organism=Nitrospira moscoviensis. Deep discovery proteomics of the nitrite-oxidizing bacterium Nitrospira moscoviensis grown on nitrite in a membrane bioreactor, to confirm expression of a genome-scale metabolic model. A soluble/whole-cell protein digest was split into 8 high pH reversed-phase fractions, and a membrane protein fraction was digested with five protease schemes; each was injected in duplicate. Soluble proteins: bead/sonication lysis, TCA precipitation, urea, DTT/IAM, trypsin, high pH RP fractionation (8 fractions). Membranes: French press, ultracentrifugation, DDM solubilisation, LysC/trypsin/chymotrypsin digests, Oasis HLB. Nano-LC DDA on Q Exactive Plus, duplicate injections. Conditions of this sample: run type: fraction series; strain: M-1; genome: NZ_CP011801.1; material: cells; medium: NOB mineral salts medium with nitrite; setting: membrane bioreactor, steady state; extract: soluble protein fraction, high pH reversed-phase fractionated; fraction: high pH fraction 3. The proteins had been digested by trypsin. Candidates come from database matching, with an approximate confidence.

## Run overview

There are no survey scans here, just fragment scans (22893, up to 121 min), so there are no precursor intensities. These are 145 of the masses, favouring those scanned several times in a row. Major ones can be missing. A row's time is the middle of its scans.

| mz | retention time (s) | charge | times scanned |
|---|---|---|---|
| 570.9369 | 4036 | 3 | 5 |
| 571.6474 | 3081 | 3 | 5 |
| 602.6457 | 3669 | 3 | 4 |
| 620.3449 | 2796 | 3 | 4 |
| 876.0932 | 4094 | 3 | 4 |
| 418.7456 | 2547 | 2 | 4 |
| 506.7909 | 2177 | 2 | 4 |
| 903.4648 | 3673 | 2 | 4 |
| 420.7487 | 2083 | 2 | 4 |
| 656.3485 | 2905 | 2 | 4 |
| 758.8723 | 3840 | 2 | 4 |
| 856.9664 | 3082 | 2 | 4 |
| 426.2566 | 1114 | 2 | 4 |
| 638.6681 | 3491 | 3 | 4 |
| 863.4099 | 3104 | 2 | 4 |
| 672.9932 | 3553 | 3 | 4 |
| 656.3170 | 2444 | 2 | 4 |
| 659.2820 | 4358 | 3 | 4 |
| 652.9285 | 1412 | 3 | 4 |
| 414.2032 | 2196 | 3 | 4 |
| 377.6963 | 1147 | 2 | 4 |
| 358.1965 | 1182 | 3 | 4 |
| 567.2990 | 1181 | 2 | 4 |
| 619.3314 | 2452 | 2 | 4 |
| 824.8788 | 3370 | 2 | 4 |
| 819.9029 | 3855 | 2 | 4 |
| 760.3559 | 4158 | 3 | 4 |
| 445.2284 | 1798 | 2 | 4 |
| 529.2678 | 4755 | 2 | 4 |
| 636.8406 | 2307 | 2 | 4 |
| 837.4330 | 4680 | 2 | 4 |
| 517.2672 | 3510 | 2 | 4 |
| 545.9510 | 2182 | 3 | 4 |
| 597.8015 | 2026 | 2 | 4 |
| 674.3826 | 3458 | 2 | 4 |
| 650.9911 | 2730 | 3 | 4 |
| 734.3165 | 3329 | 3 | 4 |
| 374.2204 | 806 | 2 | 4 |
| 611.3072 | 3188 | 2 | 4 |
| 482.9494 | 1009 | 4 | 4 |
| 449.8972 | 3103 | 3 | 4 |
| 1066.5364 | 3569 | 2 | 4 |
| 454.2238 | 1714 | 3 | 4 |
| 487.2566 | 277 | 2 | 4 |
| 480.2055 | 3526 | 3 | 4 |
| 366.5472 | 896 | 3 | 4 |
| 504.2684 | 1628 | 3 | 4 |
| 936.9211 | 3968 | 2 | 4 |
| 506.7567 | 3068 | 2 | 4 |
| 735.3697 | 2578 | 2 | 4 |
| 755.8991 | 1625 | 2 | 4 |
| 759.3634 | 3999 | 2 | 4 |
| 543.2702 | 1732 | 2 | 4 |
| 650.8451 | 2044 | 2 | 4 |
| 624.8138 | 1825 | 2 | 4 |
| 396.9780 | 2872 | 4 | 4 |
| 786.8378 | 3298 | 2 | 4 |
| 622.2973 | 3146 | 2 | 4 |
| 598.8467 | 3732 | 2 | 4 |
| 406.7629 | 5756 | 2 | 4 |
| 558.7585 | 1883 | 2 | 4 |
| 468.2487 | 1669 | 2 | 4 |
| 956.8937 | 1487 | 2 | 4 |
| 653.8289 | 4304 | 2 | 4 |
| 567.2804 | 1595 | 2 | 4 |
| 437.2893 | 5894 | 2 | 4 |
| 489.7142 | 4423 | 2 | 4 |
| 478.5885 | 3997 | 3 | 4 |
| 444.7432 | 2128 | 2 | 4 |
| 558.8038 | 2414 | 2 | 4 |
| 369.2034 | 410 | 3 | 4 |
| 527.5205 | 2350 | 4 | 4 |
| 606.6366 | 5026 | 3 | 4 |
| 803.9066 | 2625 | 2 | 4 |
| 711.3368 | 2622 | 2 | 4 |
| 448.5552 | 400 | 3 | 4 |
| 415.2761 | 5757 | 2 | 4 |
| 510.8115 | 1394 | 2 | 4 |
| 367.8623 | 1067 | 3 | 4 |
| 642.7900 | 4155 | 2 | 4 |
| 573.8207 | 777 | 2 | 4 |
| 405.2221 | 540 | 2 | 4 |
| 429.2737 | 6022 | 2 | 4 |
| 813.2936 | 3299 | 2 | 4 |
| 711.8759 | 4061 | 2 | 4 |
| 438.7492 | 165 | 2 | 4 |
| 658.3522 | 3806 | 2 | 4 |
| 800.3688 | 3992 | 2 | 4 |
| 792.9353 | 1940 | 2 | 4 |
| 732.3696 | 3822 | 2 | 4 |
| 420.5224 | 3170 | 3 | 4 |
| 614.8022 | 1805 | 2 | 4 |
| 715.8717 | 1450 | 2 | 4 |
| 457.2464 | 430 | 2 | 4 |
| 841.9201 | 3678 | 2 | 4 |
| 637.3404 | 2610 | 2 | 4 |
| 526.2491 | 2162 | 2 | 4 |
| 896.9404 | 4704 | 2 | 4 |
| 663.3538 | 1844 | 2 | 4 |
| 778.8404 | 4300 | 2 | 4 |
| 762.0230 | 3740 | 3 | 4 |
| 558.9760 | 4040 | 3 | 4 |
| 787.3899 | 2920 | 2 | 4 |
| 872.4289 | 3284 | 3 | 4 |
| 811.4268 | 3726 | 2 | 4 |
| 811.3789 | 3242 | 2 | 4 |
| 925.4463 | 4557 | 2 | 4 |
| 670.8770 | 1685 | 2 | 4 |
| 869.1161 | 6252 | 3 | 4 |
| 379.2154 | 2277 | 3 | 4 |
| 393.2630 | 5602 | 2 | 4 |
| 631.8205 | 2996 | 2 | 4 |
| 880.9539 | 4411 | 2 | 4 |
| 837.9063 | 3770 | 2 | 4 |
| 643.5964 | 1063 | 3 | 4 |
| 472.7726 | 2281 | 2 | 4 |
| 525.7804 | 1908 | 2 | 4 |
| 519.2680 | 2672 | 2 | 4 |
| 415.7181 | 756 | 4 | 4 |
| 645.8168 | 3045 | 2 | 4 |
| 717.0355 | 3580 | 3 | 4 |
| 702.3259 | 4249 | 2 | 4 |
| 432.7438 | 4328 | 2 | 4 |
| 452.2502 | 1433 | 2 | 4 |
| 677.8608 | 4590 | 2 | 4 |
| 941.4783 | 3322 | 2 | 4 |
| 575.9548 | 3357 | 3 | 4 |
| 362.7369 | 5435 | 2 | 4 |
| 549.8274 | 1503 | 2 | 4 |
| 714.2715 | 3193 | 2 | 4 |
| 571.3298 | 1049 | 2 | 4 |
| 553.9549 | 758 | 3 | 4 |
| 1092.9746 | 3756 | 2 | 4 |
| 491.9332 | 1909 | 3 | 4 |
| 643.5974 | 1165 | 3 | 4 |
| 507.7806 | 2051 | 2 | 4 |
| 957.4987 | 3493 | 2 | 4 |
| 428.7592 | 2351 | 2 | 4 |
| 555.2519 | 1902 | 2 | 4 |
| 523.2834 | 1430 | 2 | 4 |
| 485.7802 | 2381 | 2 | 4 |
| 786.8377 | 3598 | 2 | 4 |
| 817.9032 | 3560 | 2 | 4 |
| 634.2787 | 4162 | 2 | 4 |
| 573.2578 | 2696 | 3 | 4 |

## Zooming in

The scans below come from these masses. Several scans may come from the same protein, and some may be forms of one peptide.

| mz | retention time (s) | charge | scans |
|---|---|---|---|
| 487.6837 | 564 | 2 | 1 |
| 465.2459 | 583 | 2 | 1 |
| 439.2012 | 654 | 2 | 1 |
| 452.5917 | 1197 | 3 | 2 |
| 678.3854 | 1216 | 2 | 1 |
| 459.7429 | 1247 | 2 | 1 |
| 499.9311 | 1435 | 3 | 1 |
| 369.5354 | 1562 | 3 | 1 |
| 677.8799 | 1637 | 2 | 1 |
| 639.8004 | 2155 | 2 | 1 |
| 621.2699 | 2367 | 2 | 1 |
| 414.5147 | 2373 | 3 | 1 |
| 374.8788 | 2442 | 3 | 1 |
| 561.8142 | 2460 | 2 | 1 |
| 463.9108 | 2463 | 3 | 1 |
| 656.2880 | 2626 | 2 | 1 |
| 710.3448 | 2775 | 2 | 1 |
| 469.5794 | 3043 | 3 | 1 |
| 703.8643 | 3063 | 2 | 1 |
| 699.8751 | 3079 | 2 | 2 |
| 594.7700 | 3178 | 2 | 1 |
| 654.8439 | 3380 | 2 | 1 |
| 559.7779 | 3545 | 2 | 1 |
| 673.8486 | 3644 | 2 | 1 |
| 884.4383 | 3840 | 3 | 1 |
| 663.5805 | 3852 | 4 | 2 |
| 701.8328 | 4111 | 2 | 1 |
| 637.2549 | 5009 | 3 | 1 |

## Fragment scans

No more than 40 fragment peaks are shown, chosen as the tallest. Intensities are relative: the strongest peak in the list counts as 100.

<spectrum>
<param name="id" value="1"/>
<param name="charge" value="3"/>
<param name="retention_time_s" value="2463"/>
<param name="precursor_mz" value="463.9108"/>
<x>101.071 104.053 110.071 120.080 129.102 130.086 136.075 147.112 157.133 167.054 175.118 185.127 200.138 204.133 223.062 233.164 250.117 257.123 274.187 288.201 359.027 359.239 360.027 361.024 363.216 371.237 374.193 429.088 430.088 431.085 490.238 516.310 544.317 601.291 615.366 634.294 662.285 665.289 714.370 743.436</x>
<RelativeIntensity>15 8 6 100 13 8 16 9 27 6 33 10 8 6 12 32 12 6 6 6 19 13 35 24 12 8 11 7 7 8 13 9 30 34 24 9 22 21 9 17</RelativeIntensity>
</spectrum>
Sequence: GDFRGEIAGQAIR
Match probability: 0.99
Other contenders: none close
Source protein: Uncharacterized protein (NITMOv2_1103, A0A0K2G9K0)
Labelled peaks:
mz,ion
175.118,y1
288.201,y2
359.239,y3
544.317,y5
662.285,b6
634.294,a6
257.123,int(AGQ)
490.238,int(FRGE)
101.071,imm. Q
120.080,imm. F

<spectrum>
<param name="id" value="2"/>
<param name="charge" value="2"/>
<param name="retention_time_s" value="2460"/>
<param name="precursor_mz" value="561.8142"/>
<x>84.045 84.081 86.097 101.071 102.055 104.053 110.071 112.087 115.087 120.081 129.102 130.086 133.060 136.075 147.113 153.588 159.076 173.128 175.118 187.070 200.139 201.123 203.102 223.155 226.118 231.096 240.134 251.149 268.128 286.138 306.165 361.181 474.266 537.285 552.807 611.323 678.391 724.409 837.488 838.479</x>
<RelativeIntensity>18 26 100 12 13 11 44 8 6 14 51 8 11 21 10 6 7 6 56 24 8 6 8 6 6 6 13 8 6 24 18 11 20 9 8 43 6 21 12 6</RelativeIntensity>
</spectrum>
Sequence: EGVLIHLADR
Match probability: 0.99
Other contenders: none close
Source protein: Exopolyphosphatase (gppA, A0A0K2GAY6)
Labelled peaks:
mz,ion
175.118,y1
361.181,y3
474.266,y4
611.323,y5
306.165,y5^2
724.409,y6
837.488,y7
187.070,b2
286.138,b3
268.128,b3-H2O
102.055,a1
159.076,a2
552.807,precursor-H2O^2
223.155,int(IH-CO)
251.149,int(IH)
84.045,imm. E-H2O
86.097,imm. L/I
110.071,imm. H
112.087,imm. R-NH3

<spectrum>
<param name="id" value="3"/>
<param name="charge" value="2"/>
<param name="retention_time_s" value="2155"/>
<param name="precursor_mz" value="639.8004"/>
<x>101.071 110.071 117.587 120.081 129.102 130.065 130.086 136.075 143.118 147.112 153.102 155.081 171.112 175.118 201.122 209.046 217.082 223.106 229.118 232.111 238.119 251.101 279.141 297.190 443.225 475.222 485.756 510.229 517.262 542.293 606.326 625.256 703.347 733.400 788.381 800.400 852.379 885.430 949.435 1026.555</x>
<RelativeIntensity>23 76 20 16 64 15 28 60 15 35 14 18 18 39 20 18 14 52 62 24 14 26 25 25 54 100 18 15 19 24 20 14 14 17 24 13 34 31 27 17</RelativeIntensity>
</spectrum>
Sequence: LDTPGGLDTSM(+15.99)R
Match probability: 0.99
Other contenders: none close
Source protein: Membrane-bound serine protease (NITMOv2_0376, A0A0K2G882)
Labelled peaks:
mz,ion
175.118,y1
510.229,y4
625.256,y5
852.379,y8
949.435,y9
475.222,y9^2
229.118,b2
788.381,y8-CH4SO
443.225,y9-CH4SO^2
201.122,a2

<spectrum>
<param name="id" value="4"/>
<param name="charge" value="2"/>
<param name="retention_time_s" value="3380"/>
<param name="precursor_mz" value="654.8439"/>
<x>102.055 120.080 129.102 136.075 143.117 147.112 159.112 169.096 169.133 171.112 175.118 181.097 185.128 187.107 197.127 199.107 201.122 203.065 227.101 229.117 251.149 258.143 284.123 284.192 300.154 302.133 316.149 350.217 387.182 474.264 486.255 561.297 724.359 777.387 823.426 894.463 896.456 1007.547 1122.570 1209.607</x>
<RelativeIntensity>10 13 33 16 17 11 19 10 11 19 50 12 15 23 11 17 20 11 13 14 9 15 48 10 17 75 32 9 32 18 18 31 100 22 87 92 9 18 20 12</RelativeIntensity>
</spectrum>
Sequence: VSDLAVYSGLER
Match probability: 0.99
Other contenders: none close
Source protein: Large ribosomal subunit assembly factor BipA (bipA, A0A0K2GJ89)
Labelled peaks:
mz,ion
175.118,y1
474.264,y4
561.297,y5
724.359,y6
823.426,y7
894.463,y8
1007.547,y9
1122.570,y10
1209.607,y11
187.107,b2
302.133,b3
486.255,b5
169.096,b2-H2O
284.123,b3-H2O
159.112,a2
143.117,int(AV-CO)
171.112,int(AV)
185.128,int(LA)
201.122,int(DL-CO)
203.065,int(SD)
229.117,int(DL)
258.143,int(SGL)
300.154,int(DLA)
316.149,int(SDL)
387.182,int(SDLA)
102.055,imm. E
136.075,imm. Y

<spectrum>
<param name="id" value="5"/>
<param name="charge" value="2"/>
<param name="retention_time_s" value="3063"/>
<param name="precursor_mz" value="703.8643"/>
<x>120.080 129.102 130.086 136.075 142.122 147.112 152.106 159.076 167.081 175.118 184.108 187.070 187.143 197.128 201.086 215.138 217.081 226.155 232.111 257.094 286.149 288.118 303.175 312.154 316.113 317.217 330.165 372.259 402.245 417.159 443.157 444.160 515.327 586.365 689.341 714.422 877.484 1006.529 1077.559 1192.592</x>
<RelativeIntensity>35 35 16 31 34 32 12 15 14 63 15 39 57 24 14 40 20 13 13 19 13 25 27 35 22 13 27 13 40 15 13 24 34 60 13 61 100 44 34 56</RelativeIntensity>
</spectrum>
Sequence: LTDAEYQAIVQR
Match probability: 0.99
Other contenders: none close
Source protein: EVE domain-containing protein (NITMOv2_1337, A0A0K2G9Z4)
Labelled peaks:
mz,ion
175.118,y1
303.175,y2
402.245,y3
515.327,y4
586.365,y5
714.422,y6
877.484,y7
1006.529,y8
1077.559,y9
1192.592,y10
215.138,b2
330.165,b3
286.149,y2-NH3
197.128,b2-H2O
312.154,b3-H2O
187.143,a2
159.076,int(DA-CO)
187.070,int(DA)
201.086,int(AE)
217.081,int(TD)
288.118,int(TDA)
316.113,int(DAE)
417.159,int(TDAE)
136.075,imm. Y

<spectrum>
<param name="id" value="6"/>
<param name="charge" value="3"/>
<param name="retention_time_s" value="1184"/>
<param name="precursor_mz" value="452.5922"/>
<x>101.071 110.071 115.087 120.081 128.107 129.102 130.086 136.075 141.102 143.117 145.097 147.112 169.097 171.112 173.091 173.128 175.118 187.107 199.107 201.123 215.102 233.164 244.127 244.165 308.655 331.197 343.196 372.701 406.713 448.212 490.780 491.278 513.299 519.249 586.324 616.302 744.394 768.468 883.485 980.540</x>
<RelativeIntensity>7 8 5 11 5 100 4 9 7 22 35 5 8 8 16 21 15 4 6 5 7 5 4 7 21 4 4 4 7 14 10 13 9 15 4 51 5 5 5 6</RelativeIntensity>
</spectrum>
Sequence: GLKDVVKPASGER
Match probability: 0.99
Other contenders: none close
Source protein: Pyridoxamine 5'-phosphate oxidase N-terminal domain-containing protein (NITMOv2_1496, A0A0K2GBG9)
Labelled peaks:
mz,ion
175.118,y1
448.212,y4
519.249,y5
616.302,y6
308.655,y6^2
744.394,y7
372.701,y7^2
171.112,b2
513.299,b5
141.102,b3-H2O^2
199.107,b4-NH3^2
143.117,a2
343.196,int(KDV)

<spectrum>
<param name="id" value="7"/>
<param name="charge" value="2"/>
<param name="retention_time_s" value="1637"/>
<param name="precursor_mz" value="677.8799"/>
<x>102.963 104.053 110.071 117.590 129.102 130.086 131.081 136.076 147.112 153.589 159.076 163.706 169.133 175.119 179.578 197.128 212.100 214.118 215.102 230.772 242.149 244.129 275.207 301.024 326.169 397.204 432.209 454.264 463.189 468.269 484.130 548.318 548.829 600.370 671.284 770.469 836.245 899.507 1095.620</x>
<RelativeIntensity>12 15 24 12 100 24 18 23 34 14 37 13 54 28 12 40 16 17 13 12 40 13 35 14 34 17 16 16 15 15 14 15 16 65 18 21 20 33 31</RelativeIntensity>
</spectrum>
Sequence: SATPVEAVPLDKK
Match probability: 0.99
Other contenders: none close
Source protein: Uncharacterized protein (NITMOv2_0744, A0A0K2G8B8)
Labelled peaks:
mz,ion
147.112,y1
275.207,y2
600.370,y5
770.469,y7
899.507,y8
1095.620,y10
548.318,y10^2
159.076,b2
129.102,y1-H2O
130.086,y1-NH3
131.081,a2
326.169,int(PVE)
397.204,int(PVEA)
454.264,int(PLDK)

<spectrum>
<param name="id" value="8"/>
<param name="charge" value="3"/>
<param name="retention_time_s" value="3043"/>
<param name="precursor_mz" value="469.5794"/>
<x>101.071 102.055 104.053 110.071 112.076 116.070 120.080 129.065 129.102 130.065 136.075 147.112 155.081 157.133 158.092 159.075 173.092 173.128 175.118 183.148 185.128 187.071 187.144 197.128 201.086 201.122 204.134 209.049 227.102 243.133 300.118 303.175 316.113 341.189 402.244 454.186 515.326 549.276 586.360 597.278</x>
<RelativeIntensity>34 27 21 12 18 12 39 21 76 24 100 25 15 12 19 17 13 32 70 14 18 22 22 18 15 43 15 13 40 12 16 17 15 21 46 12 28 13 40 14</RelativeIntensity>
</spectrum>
Same neutral mass as scan 5, in a different charge state and at about the same time. Recurring here: that scan's y1, y2, y3, y4 and y5.
Sequence: LTDAEYQAIVQR
Match probability: 0.90
Other contenders: none close
Source protein: EVE domain-containing protein (NITMOv2_1337, A0A0K2G9Z4)
Labelled peaks:
mz,ion
175.118,y1
303.175,y2
402.244,y3
515.326,y4
586.360,y5
158.092,y1-NH3
197.128,b2-H2O
187.144,a2
316.113,int(DAE)
101.071,imm. Q
102.055,imm. E
136.075,imm. Y

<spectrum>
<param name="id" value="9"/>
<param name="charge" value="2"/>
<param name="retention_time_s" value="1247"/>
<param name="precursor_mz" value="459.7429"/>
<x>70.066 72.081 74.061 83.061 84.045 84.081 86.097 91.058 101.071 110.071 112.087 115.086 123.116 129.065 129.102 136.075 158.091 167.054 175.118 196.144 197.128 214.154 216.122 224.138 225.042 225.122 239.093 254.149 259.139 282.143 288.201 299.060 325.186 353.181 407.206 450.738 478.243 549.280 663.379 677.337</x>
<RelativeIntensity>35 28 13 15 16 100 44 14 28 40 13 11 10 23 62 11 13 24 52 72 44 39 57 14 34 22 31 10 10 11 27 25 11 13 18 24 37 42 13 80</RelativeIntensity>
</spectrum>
Sequence: QLGAAAMTR
Match probability: 0.99
Other contenders: none close
Source protein: Exopolyphosphatase (gppA, A0A0K2GAY6)
Labelled peaks:
mz,ion
175.118,y1
407.206,y3
478.243,y4
549.280,y5
677.337,y7
158.091,y1-NH3
259.139,y2-NH3
224.138,b2-H2O
225.122,b2-NH3
282.143,b3-NH3
353.181,b4-NH3
101.071,a1
214.154,a2
450.738,precursor-H2O^2
74.061,imm. T
84.045,imm. Q-NH3
86.097,imm. L/I
112.087,imm. R-NH3

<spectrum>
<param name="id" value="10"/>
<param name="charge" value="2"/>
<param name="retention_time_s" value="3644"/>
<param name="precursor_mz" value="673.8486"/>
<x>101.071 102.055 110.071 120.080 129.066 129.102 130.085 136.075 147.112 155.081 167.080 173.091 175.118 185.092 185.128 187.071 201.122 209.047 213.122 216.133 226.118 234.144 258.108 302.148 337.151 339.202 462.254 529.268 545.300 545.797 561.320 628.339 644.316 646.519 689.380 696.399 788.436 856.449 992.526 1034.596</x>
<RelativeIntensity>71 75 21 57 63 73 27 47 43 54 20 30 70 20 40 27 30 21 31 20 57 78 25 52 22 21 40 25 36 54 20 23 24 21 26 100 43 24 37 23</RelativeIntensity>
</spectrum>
Sequence: AGEPGFVQVLN(+0.98)SK
Match probability: 0.98
Other contenders: none close
Source protein: Pyridoxamine 5'-phosphate oxidase N-terminal domain-containing protein (NITMOv2_1496, A0A0K2GBG9)
Labelled peaks:
mz,ion
147.112,y1
234.144,y2
462.254,y4
561.320,y5
689.380,y6
545.300,y10^2
129.066,b2
258.108,b3
129.102,y1-H2O
130.085,y1-NH3
216.133,y2-H2O
337.151,b4-H2O
101.071,a2
302.148,int(PGF)
628.339,int(PGFVQV)
102.055,imm. E
120.080,imm. F

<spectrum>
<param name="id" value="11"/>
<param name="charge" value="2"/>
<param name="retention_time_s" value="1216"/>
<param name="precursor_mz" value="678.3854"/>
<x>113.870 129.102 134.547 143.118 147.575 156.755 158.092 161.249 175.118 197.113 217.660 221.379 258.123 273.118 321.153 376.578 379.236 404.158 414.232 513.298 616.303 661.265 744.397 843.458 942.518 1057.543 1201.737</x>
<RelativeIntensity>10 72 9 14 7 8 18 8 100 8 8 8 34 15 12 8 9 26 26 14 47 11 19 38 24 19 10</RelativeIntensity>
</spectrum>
The same neutral mass as scan 6, at another charge. The peaks in common include that scan's b5, y1, y6 and y7.
Sequence: GLKDVVKPASGER
Match probability: 0.99
Other contenders: none close
Source protein: Pyridoxamine 5'-phosphate oxidase N-terminal domain-containing protein (NITMOv2_1496, A0A0K2GBG9)
Labelled peaks:
mz,ion
175.118,y1
616.303,y6
744.397,y7
843.458,y8
942.518,y9
1057.543,y10
414.232,b4
513.298,b5
158.092,y1-NH3
143.118,a2

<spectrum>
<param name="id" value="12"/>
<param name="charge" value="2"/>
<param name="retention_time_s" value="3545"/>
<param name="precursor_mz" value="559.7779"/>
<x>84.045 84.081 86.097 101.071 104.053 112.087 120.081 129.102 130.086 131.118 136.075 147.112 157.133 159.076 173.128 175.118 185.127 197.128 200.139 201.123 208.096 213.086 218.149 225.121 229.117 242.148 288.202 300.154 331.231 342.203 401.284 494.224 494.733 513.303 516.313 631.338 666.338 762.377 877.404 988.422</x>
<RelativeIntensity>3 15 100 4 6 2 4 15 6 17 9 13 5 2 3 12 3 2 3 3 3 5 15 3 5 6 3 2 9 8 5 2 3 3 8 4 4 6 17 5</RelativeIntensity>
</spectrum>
Sequence: LQDMDDLLR
Match probability: 0.99
Other contenders: none close
Source protein: EVE domain-containing protein (NITMOv2_1337, A0A0K2G9Z4)
Labelled peaks:
mz,ion
175.118,y1
288.202,y2
401.284,y3
516.313,y4
631.338,y5
762.377,y6
877.404,y7
242.148,b2
225.121,b2-NH3
201.123,int(DL-CO)
229.117,int(DL)
342.203,int(DLL)
84.045,imm. Q-NH3
86.097,imm. L/I
101.071,imm. Q
104.053,imm. M
112.087,imm. R-NH3

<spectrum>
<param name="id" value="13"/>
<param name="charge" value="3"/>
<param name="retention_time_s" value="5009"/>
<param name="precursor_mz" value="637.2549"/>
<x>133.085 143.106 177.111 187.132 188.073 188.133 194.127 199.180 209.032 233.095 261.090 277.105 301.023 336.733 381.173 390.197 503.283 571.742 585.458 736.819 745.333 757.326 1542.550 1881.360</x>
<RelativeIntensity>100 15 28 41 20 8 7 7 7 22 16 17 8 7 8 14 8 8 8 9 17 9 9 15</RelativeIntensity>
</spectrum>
Sequence: no peptide assigned

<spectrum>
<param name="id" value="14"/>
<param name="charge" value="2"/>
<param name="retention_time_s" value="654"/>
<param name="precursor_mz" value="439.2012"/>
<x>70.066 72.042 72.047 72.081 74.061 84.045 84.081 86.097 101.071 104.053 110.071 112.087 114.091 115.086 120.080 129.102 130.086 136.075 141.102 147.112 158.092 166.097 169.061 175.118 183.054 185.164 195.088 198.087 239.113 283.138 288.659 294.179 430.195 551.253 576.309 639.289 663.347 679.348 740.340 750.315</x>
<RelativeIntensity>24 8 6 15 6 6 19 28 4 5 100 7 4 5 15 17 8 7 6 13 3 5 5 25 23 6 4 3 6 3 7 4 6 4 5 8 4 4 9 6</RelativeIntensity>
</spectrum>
Sequence: HTGMFER
Match probability: 0.80
Other contenders: another sequence or form (0.20)
Source protein: 16S rRNA (cytosine(967)-C(5))-methyltransferase (rsmB, A0A0K2G746), if the peptide is right
Labelled peaks:
mz,ion
175.118,y1
639.289,y5
740.340,y6
239.113,b2
158.092,y1-NH3
430.195,precursor-H2O^2
74.061,imm. T
84.045,imm. E-H2O
104.053,imm. M
110.071,imm. H
112.087,imm. R-NH3
120.080,imm. F

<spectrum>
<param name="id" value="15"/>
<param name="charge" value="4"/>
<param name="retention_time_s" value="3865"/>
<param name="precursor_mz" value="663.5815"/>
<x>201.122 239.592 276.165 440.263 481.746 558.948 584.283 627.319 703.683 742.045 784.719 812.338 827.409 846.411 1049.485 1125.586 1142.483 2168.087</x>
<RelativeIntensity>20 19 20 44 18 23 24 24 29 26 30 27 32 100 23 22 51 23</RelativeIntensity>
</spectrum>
Sequence: IGEEIGELRDAVDQSRPDTEPPAR isolated at M+1
Match probability: 0.90
Other contenders: none close
Source protein: Nucleoside triphosphate pyrophosphohydrolase (mazG, A0A0K2G994)
Labelled peaks:
mz,ion
440.263,y4
1125.586,y10
627.319,y11^2
827.409,y15^2
703.683,y19^3
846.411,y23^3

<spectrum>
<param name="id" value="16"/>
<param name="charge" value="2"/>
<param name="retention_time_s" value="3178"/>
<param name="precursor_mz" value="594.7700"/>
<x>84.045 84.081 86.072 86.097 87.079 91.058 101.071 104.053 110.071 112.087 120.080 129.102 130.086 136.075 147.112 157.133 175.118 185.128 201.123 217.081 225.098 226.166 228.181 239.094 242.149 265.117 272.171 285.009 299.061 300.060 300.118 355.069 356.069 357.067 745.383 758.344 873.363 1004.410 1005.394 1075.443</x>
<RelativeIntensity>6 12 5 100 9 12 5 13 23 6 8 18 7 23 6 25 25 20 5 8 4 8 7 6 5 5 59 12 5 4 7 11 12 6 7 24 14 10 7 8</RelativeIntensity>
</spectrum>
Sequence: IAMDYGFSER
Match probability: 0.99
Other contenders: none close
Source protein: L-2-hydroxyglutarate oxidase (NITMOv2_3317, A0A0K2GFH2)
Labelled peaks:
mz,ion
175.118,y1
758.344,y6
873.363,y7
1004.410,y8
1075.443,y9
185.128,b2
157.133,a2
217.081,int(SE)
84.045,imm. E-H2O
86.097,imm. L/I
104.053,imm. M
112.087,imm. R-NH3
120.080,imm. F
136.075,imm. Y

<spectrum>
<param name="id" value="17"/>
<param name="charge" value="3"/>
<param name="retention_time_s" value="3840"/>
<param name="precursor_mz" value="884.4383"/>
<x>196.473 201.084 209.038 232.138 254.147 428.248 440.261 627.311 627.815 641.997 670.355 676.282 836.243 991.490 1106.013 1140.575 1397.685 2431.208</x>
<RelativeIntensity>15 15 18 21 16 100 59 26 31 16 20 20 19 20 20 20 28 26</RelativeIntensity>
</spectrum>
Sequence: IGEEIGELRDAVDQSRPDTEPPAR isolated at M+1
Match probability: 0.60
Other contenders: another sequence or form (0.40)
Source protein: Nucleoside triphosphate pyrophosphohydrolase (mazG, A0A0K2G994), if the peptide is right
Labelled peaks:
mz,ion
440.261,y4
670.355,y6
627.311,y11^2
1397.685,b13
1106.013,b20^2
627.815,y11^2 iso1

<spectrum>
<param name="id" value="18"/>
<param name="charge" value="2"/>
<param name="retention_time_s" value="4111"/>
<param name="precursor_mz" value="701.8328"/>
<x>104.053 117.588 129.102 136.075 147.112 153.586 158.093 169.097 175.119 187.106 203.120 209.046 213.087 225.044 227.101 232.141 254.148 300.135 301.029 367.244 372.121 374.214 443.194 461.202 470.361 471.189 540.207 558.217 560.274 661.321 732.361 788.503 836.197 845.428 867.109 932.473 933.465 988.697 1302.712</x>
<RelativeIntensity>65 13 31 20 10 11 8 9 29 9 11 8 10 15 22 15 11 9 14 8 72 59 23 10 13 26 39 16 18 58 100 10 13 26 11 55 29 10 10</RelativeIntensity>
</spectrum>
Sequence: (-17.03)-QEMVSIATADAAGR
Match probability: 0.99
Other contenders: none close
Source protein: Pyridoxamine 5'-phosphate oxidase N-terminal domain-containing protein (NITMOv2_1496, A0A0K2GBG9)
Labelled peaks:
mz,ion
175.119,y1
232.141,y2
374.214,y4
560.274,y6
661.321,y7
732.361,y8
932.473,y10
372.121,b3
471.189,b4
558.217,b5
158.093,y1-NH3
540.207,b5-H2O
213.087,a2
443.194,a4
169.097,int(VS-H2O)
187.106,int(VS)
104.053,imm. M

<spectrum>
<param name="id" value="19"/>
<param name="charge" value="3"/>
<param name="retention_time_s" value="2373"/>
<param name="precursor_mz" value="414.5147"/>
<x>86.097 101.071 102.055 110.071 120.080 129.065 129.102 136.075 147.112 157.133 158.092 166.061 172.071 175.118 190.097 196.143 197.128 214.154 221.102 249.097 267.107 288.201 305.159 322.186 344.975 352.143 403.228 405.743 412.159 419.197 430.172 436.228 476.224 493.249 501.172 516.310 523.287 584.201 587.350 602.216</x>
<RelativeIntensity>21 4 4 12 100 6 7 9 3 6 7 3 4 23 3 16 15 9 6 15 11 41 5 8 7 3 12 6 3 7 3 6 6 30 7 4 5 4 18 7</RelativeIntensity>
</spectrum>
Sequence: EHYDGFGNFR
Match probability: 0.99
Other contenders: none close
Source protein: L-2-hydroxyglutarate oxidase (NITMOv2_3317, A0A0K2GFH2)
Labelled peaks:
mz,ion
175.118,y1
322.186,y2
436.228,y3
493.249,y4
267.107,b2
430.172,b3
602.216,b5
158.092,y1-NH3
305.159,y2-NH3
419.197,y3-NH3
476.224,y4-NH3
249.097,b2-H2O
412.159,b3-H2O
102.055,a1
172.071,int(GN)
110.071,imm. H
120.080,imm. F
136.075,imm. Y

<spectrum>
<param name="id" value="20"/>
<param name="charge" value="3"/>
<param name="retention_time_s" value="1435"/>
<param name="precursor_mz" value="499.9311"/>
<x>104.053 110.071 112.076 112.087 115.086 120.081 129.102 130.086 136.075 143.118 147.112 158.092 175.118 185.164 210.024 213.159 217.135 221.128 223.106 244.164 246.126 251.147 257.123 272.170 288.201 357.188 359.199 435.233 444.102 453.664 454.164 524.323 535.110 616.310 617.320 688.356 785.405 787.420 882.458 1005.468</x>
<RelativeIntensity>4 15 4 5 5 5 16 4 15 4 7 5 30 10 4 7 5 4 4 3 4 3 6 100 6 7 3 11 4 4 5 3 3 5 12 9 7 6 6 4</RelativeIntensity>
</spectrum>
Sequence: ILHHDPPAAEEIR
Match probability: 0.99
Other contenders: none close
Source protein: Exopolyphosphatase (gppA, A0A0K2GAY6)
Labelled peaks:
mz,ion
175.118,y1
288.201,y2
617.320,y5
688.356,y6
785.405,y7
882.458,y8
251.147,b4^2
616.310,b5
357.188,b6^2
158.092,y1-NH3
110.071,imm. H
112.087,imm. R-NH3

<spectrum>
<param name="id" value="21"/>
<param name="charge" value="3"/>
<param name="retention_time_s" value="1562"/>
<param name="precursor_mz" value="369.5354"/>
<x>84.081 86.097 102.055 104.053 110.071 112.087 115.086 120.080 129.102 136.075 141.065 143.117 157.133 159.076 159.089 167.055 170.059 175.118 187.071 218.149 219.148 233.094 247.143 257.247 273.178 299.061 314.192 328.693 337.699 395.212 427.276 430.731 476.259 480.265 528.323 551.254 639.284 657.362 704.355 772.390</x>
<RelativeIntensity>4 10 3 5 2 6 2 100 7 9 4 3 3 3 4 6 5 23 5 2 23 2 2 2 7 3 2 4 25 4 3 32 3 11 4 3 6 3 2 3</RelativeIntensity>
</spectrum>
Sequence: FVADETLRR
Match probability: 0.99
Other contenders: none close
Source protein: Nucleotidyltransferase (NITMOv2_3209, A0A0K2GF74)
Labelled peaks:
mz,ion
175.118,y1
273.178,y4^2
337.699,y5^2
395.212,y6^2
430.731,y7^2
480.265,y8^2
247.143,b2
314.192,y2-NH3
427.276,y3-NH3
528.323,y4-NH3
657.362,y5-NH3
328.693,y5-H2O^2
772.390,y6-NH3
219.148,a2
159.076,int(AD-CO)
187.071,int(AD)
86.097,imm. L/I
102.055,imm. E
112.087,imm. R-NH3
120.080,imm. F

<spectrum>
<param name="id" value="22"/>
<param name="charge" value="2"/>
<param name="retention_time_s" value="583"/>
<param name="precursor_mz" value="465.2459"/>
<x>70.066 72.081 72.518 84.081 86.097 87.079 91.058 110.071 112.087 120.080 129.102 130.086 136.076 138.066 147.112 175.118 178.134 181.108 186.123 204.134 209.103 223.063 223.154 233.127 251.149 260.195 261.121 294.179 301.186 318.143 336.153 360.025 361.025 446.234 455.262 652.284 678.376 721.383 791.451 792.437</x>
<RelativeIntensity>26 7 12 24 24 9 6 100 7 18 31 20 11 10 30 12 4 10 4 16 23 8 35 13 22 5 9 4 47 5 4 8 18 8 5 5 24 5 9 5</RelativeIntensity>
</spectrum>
Sequence: HATAMASLK
Match probability: 0.99
Other contenders: none close
Source protein: Putative Polysaccharide pyruvyl transferase (NITMOv2_3405, A0A0K2GGQ2)
Labelled peaks:
mz,ion
147.112,y1
260.195,y2
721.383,y7
792.437,y8
209.103,b2
129.102,y1-H2O
130.086,y1-NH3
652.284,b7-H2O
181.108,a2
84.081,imm. K-NH3
86.097,imm. L/I
110.071,imm. H

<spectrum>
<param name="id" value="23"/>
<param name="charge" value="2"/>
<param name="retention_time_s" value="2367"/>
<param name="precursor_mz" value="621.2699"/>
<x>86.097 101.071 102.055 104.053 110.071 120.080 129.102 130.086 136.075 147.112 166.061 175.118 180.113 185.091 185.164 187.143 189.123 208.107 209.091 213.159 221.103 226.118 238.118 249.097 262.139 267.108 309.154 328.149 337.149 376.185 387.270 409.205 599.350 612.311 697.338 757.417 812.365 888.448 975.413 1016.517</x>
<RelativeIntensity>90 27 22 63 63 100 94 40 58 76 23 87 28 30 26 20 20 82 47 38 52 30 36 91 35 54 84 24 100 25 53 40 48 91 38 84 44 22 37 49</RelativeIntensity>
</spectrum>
Sequence: EHYDGFGNFR
Match probability: 0.90
Other contenders: none close
Source protein: L-2-hydroxyglutarate oxidase (NITMOv2_3317, A0A0K2GFH2)
Labelled peaks:
mz,ion
175.118,y1
697.338,y6
812.365,y7
267.108,b2
249.097,b2-H2O
102.055,a1
110.071,imm. H
120.080,imm. F
136.075,imm. Y
Likely interfering peptide: QPGAMGTPDIVR (2+, m/z 621.32): b2 226.118, y3 387.270, y5 599.350, y7 757.417, y10 1016.517

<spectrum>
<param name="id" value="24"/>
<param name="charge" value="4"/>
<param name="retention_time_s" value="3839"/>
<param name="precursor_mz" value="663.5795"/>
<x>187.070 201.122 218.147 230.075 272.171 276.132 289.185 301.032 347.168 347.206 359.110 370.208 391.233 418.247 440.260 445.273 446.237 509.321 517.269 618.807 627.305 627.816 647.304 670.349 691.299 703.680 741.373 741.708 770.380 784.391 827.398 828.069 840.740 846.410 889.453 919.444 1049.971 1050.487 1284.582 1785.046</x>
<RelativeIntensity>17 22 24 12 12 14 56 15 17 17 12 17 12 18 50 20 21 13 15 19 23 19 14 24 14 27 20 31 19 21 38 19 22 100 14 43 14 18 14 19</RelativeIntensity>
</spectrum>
Sequence: IGEEIGELRDAVDQSRPDTEPPAR isolated at M+1
Match probability: 0.90
Other contenders: none close
Source protein: Nucleoside triphosphate pyrophosphohydrolase (mazG, A0A0K2G994)
Labelled peaks:
mz,ion
440.260,y4
670.349,y6
827.398,y15^2
703.680,y19^3
741.373,y20^3
784.391,y21^3
846.410,y23^3
618.807,y11-NH3^2
741.708,y20^3 iso1

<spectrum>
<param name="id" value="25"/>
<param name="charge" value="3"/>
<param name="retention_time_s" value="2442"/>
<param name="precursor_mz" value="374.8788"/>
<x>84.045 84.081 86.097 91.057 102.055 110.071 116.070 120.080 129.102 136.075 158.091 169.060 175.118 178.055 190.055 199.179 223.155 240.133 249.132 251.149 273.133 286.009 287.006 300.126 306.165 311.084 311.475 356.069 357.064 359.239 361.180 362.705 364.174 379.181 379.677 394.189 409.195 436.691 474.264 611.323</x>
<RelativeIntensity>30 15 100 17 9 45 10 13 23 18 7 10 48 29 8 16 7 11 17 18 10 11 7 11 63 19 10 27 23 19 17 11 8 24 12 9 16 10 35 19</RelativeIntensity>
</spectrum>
The same neutral mass as scan 2, at another charge and at about the same time. The peaks in common include that scan's y1, y3, y4, y5 and y5^2.
Sequence: EGVLIHLADR
Match probability: 0.99
Other contenders: none close
Source protein: Exopolyphosphatase (gppA, A0A0K2GAY6)
Labelled peaks:
mz,ion
175.118,y1
361.180,y3
474.264,y4
611.323,y5
306.165,y5^2
362.705,y6^2
158.091,y1-NH3
169.060,b2-H2O
102.055,a1
223.155,int(IH-CO)
251.149,int(IH)
84.045,imm. E-H2O
86.097,imm. L/I
110.071,imm. H

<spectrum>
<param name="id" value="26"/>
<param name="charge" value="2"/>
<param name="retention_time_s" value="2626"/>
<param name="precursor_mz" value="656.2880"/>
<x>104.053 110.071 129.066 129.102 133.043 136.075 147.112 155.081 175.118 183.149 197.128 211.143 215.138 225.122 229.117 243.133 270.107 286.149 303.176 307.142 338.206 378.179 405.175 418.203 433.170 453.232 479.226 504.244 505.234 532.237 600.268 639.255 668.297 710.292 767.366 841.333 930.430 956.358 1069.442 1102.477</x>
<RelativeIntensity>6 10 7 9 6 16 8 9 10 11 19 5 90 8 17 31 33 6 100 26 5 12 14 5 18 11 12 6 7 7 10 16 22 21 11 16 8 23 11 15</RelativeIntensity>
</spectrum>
Sequence: EIIDMAC(+57.02)TAC(+57.02)K
Match probability: 0.99
Other contenders: none close
Source protein: Large ribosomal subunit protein bL33 (rpmG, A0A0K2G9K3)
Labelled peaks:
mz,ion
147.112,y1
307.142,y2
378.179,y3
479.226,y4
639.255,y5
710.292,y6
841.333,y7
956.358,y8
1069.442,y9
243.133,b2
129.102,y1-H2O
225.122,b2-H2O
338.206,b3-H2O
453.232,b4-H2O
215.138,a2
229.117,int(ID)
104.053,imm. M
133.043,imm. C(cam)

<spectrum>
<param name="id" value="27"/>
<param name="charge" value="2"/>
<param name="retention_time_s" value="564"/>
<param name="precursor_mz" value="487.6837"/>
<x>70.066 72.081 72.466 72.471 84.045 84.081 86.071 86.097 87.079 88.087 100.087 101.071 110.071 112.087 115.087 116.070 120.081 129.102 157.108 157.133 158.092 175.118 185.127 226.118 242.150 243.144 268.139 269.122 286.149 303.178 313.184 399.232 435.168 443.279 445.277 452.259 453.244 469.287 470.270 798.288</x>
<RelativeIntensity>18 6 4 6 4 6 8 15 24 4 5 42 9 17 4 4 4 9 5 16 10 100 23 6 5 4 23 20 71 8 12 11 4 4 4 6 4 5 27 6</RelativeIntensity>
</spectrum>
Sequence: no reliable match

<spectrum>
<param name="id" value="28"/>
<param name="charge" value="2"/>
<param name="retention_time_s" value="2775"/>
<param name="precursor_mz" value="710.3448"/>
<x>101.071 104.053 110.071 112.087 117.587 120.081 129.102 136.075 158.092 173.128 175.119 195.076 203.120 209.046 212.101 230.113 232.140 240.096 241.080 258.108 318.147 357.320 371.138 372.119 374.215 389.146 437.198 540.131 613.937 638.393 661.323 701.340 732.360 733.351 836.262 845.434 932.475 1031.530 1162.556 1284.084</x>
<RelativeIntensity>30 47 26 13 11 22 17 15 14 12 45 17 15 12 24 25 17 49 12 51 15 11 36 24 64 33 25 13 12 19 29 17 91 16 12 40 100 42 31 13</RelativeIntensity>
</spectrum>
Relative to scan 18, this peptide measures about 17.02 Da heavier. Shared peaks include that scan's y1, y2, y4, y7, y8 and y10. Shifted by that mass: that scan's b3 to 389.146.
Sequence: QEMVSIATADAAGR
Match probability: 0.99
Other contenders: none close
Source protein: Pyridoxamine 5'-phosphate oxidase N-terminal domain-containing protein (NITMOv2_1496, A0A0K2GBG9)
Labelled peaks:
mz,ion
175.119,y1
232.140,y2
374.215,y4
661.323,y7
732.360,y8
845.434,y9
932.475,y10
1031.530,y11
258.108,b2
389.146,b3
158.092,y1-NH3
240.096,b2-H2O
241.080,b2-NH3
371.138,b3-H2O
372.119,b3-NH3
101.071,a1
230.113,a2
701.340,precursor-H2O^2
318.147,int(MVS)
104.053,imm. M
112.087,imm. R-NH3

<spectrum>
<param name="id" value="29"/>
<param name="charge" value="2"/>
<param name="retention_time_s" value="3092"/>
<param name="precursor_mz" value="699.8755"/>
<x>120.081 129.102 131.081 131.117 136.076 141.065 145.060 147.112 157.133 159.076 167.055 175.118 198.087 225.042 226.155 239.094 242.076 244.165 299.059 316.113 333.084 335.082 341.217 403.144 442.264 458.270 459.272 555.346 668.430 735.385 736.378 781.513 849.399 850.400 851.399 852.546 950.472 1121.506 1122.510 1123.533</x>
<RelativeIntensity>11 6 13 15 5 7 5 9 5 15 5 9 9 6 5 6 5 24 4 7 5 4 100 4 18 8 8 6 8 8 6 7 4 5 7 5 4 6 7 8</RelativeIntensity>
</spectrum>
Sequence: ASGSDEALILTPPK
Match probability: 0.99
Other contenders: none close
Source protein: Large ribosomal subunit assembly factor BipA (bipA, A0A0K2GJ89)
Labelled peaks:
mz,ion
147.112,y1
244.165,y2
341.217,y3
442.264,y4
555.346,y5
668.430,y6
781.513,y7
852.546,y8
159.076,b2
129.102,y1-H2O
226.155,y2-H2O
141.065,b2-H2O
198.087,b3-H2O
131.081,a2
145.060,int(SG)
316.113,int(DEA)
403.144,int(SDEA)

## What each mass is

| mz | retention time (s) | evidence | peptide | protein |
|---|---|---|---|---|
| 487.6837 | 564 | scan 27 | unlabelled | - |
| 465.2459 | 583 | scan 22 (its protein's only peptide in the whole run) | HATAMASLK | Putative Polysaccharide pyruvyl transferase (A0A0K2GGQ2) (rests on one peptide) |
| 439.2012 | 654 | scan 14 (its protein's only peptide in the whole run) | HTGMFER (uncertain) | rsmB, if the peptide is right (rests on one peptide) |
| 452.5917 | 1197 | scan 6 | GLKDVVKPASGER | Pyridoxamine 5'-phosphate oxidase N-terminal domain-containing protein (A0A0K2GBG9) |
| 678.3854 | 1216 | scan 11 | GLKDVVKPASGER | Pyridoxamine 5'-phosphate oxidase N-terminal domain-containing protein (A0A0K2GBG9) |
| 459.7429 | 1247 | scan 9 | QLGAAAMTR | gppA |
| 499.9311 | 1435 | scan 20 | ILHHDPPAAEEIR | gppA |
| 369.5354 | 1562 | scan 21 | FVADETLRR | Nucleotidyltransferase (A0A0K2GF74) |
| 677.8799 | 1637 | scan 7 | SATPVEAVPLDKK | Uncharacterized protein (A0A0K2G8B8) |
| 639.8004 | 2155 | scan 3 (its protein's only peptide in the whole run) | LDTPGGLDTSM(+15.99)R | Membrane-bound serine protease (A0A0K2G882) (rests on one peptide) |
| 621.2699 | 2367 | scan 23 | EHYDGFGNFR | L-2-hydroxyglutarate oxidase (A0A0K2GFH2) |
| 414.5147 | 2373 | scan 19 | EHYDGFGNFR | L-2-hydroxyglutarate oxidase (A0A0K2GFH2) |
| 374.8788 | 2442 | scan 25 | EGVLIHLADR | gppA |
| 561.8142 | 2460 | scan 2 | EGVLIHLADR | gppA |
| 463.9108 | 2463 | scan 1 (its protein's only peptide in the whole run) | GDFRGEIAGQAIR | Uncharacterized protein (A0A0K2G9K0) (rests on one peptide) |
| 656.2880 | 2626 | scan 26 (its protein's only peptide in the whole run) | EIIDMAC(+57.02)TAC(+57.02)K | rpmG (rests on one peptide) |
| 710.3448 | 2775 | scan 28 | QEMVSIATADAAGR | Pyridoxamine 5'-phosphate oxidase N-terminal domain-containing protein (A0A0K2GBG9) |
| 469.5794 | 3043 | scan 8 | LTDAEYQAIVQR | EVE domain-containing protein (A0A0K2G9Z4) |
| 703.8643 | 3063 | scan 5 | LTDAEYQAIVQR | EVE domain-containing protein (A0A0K2G9Z4) |
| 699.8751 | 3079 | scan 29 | ASGSDEALILTPPK | bipA |
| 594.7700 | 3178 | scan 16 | IAMDYGFSER | L-2-hydroxyglutarate oxidase (A0A0K2GFH2) |
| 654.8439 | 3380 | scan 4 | VSDLAVYSGLER | bipA |
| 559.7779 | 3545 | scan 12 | LQDMDDLLR | EVE domain-containing protein (A0A0K2G9Z4) |
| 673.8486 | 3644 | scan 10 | AGEPGFVQVLN(+0.98)SK | Pyridoxamine 5'-phosphate oxidase N-terminal domain-containing protein (A0A0K2GBG9) |
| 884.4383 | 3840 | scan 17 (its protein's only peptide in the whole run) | IGEEIGELRDAVDQSRPDTEPPAR isolated at M+1 (uncertain) | mazG, if the peptide is right (rests on one peptide) |
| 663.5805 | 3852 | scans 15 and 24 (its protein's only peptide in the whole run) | IGEEIGELRDAVDQSRPDTEPPAR isolated at M+1 | mazG (rests on one peptide) |
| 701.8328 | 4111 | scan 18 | (-17.03)-QEMVSIATADAAGR | Pyridoxamine 5'-phosphate oxidase N-terminal domain-containing protein (A0A0K2GBG9) |
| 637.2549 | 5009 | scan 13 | unlabelled | - |

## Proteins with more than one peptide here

- Scans 2, 9, 20 and 25: 3 peptides of Exopolyphosphatase (gppA, A0A0K2GAY6). These scans cover residues 55-63, 176-188 and 305-314 of its 319 residues.
- Scans 4 and 29: 2 peptides of Large ribosomal subunit assembly factor BipA (bipA, A0A0K2GJ89). These scans cover residues 260-271 and 561-574 of its 618 residues.
- Scans 5, 8 and 12: 2 peptides of EVE domain-containing protein (NITMOv2_1337, A0A0K2G9Z4). These scans cover residues 72-80 and 134-145 of its 154 residues.
- Scans 6, 10, 11, 18 and 28: 3 peptides of Pyridoxamine 5'-phosphate oxidase N-terminal domain-containing protein (NITMOv2_1496, A0A0K2GBG9). These scans cover residues 2-14, 49-62 and 69-81 of its 209 residues.
- Scans 16, 19 and 23: 2 peptides of L-2-hydroxyglutarate oxidase (NITMOv2_3317, A0A0K2GFH2). These scans cover residues 205-214 and 274-283 of its 399 residues.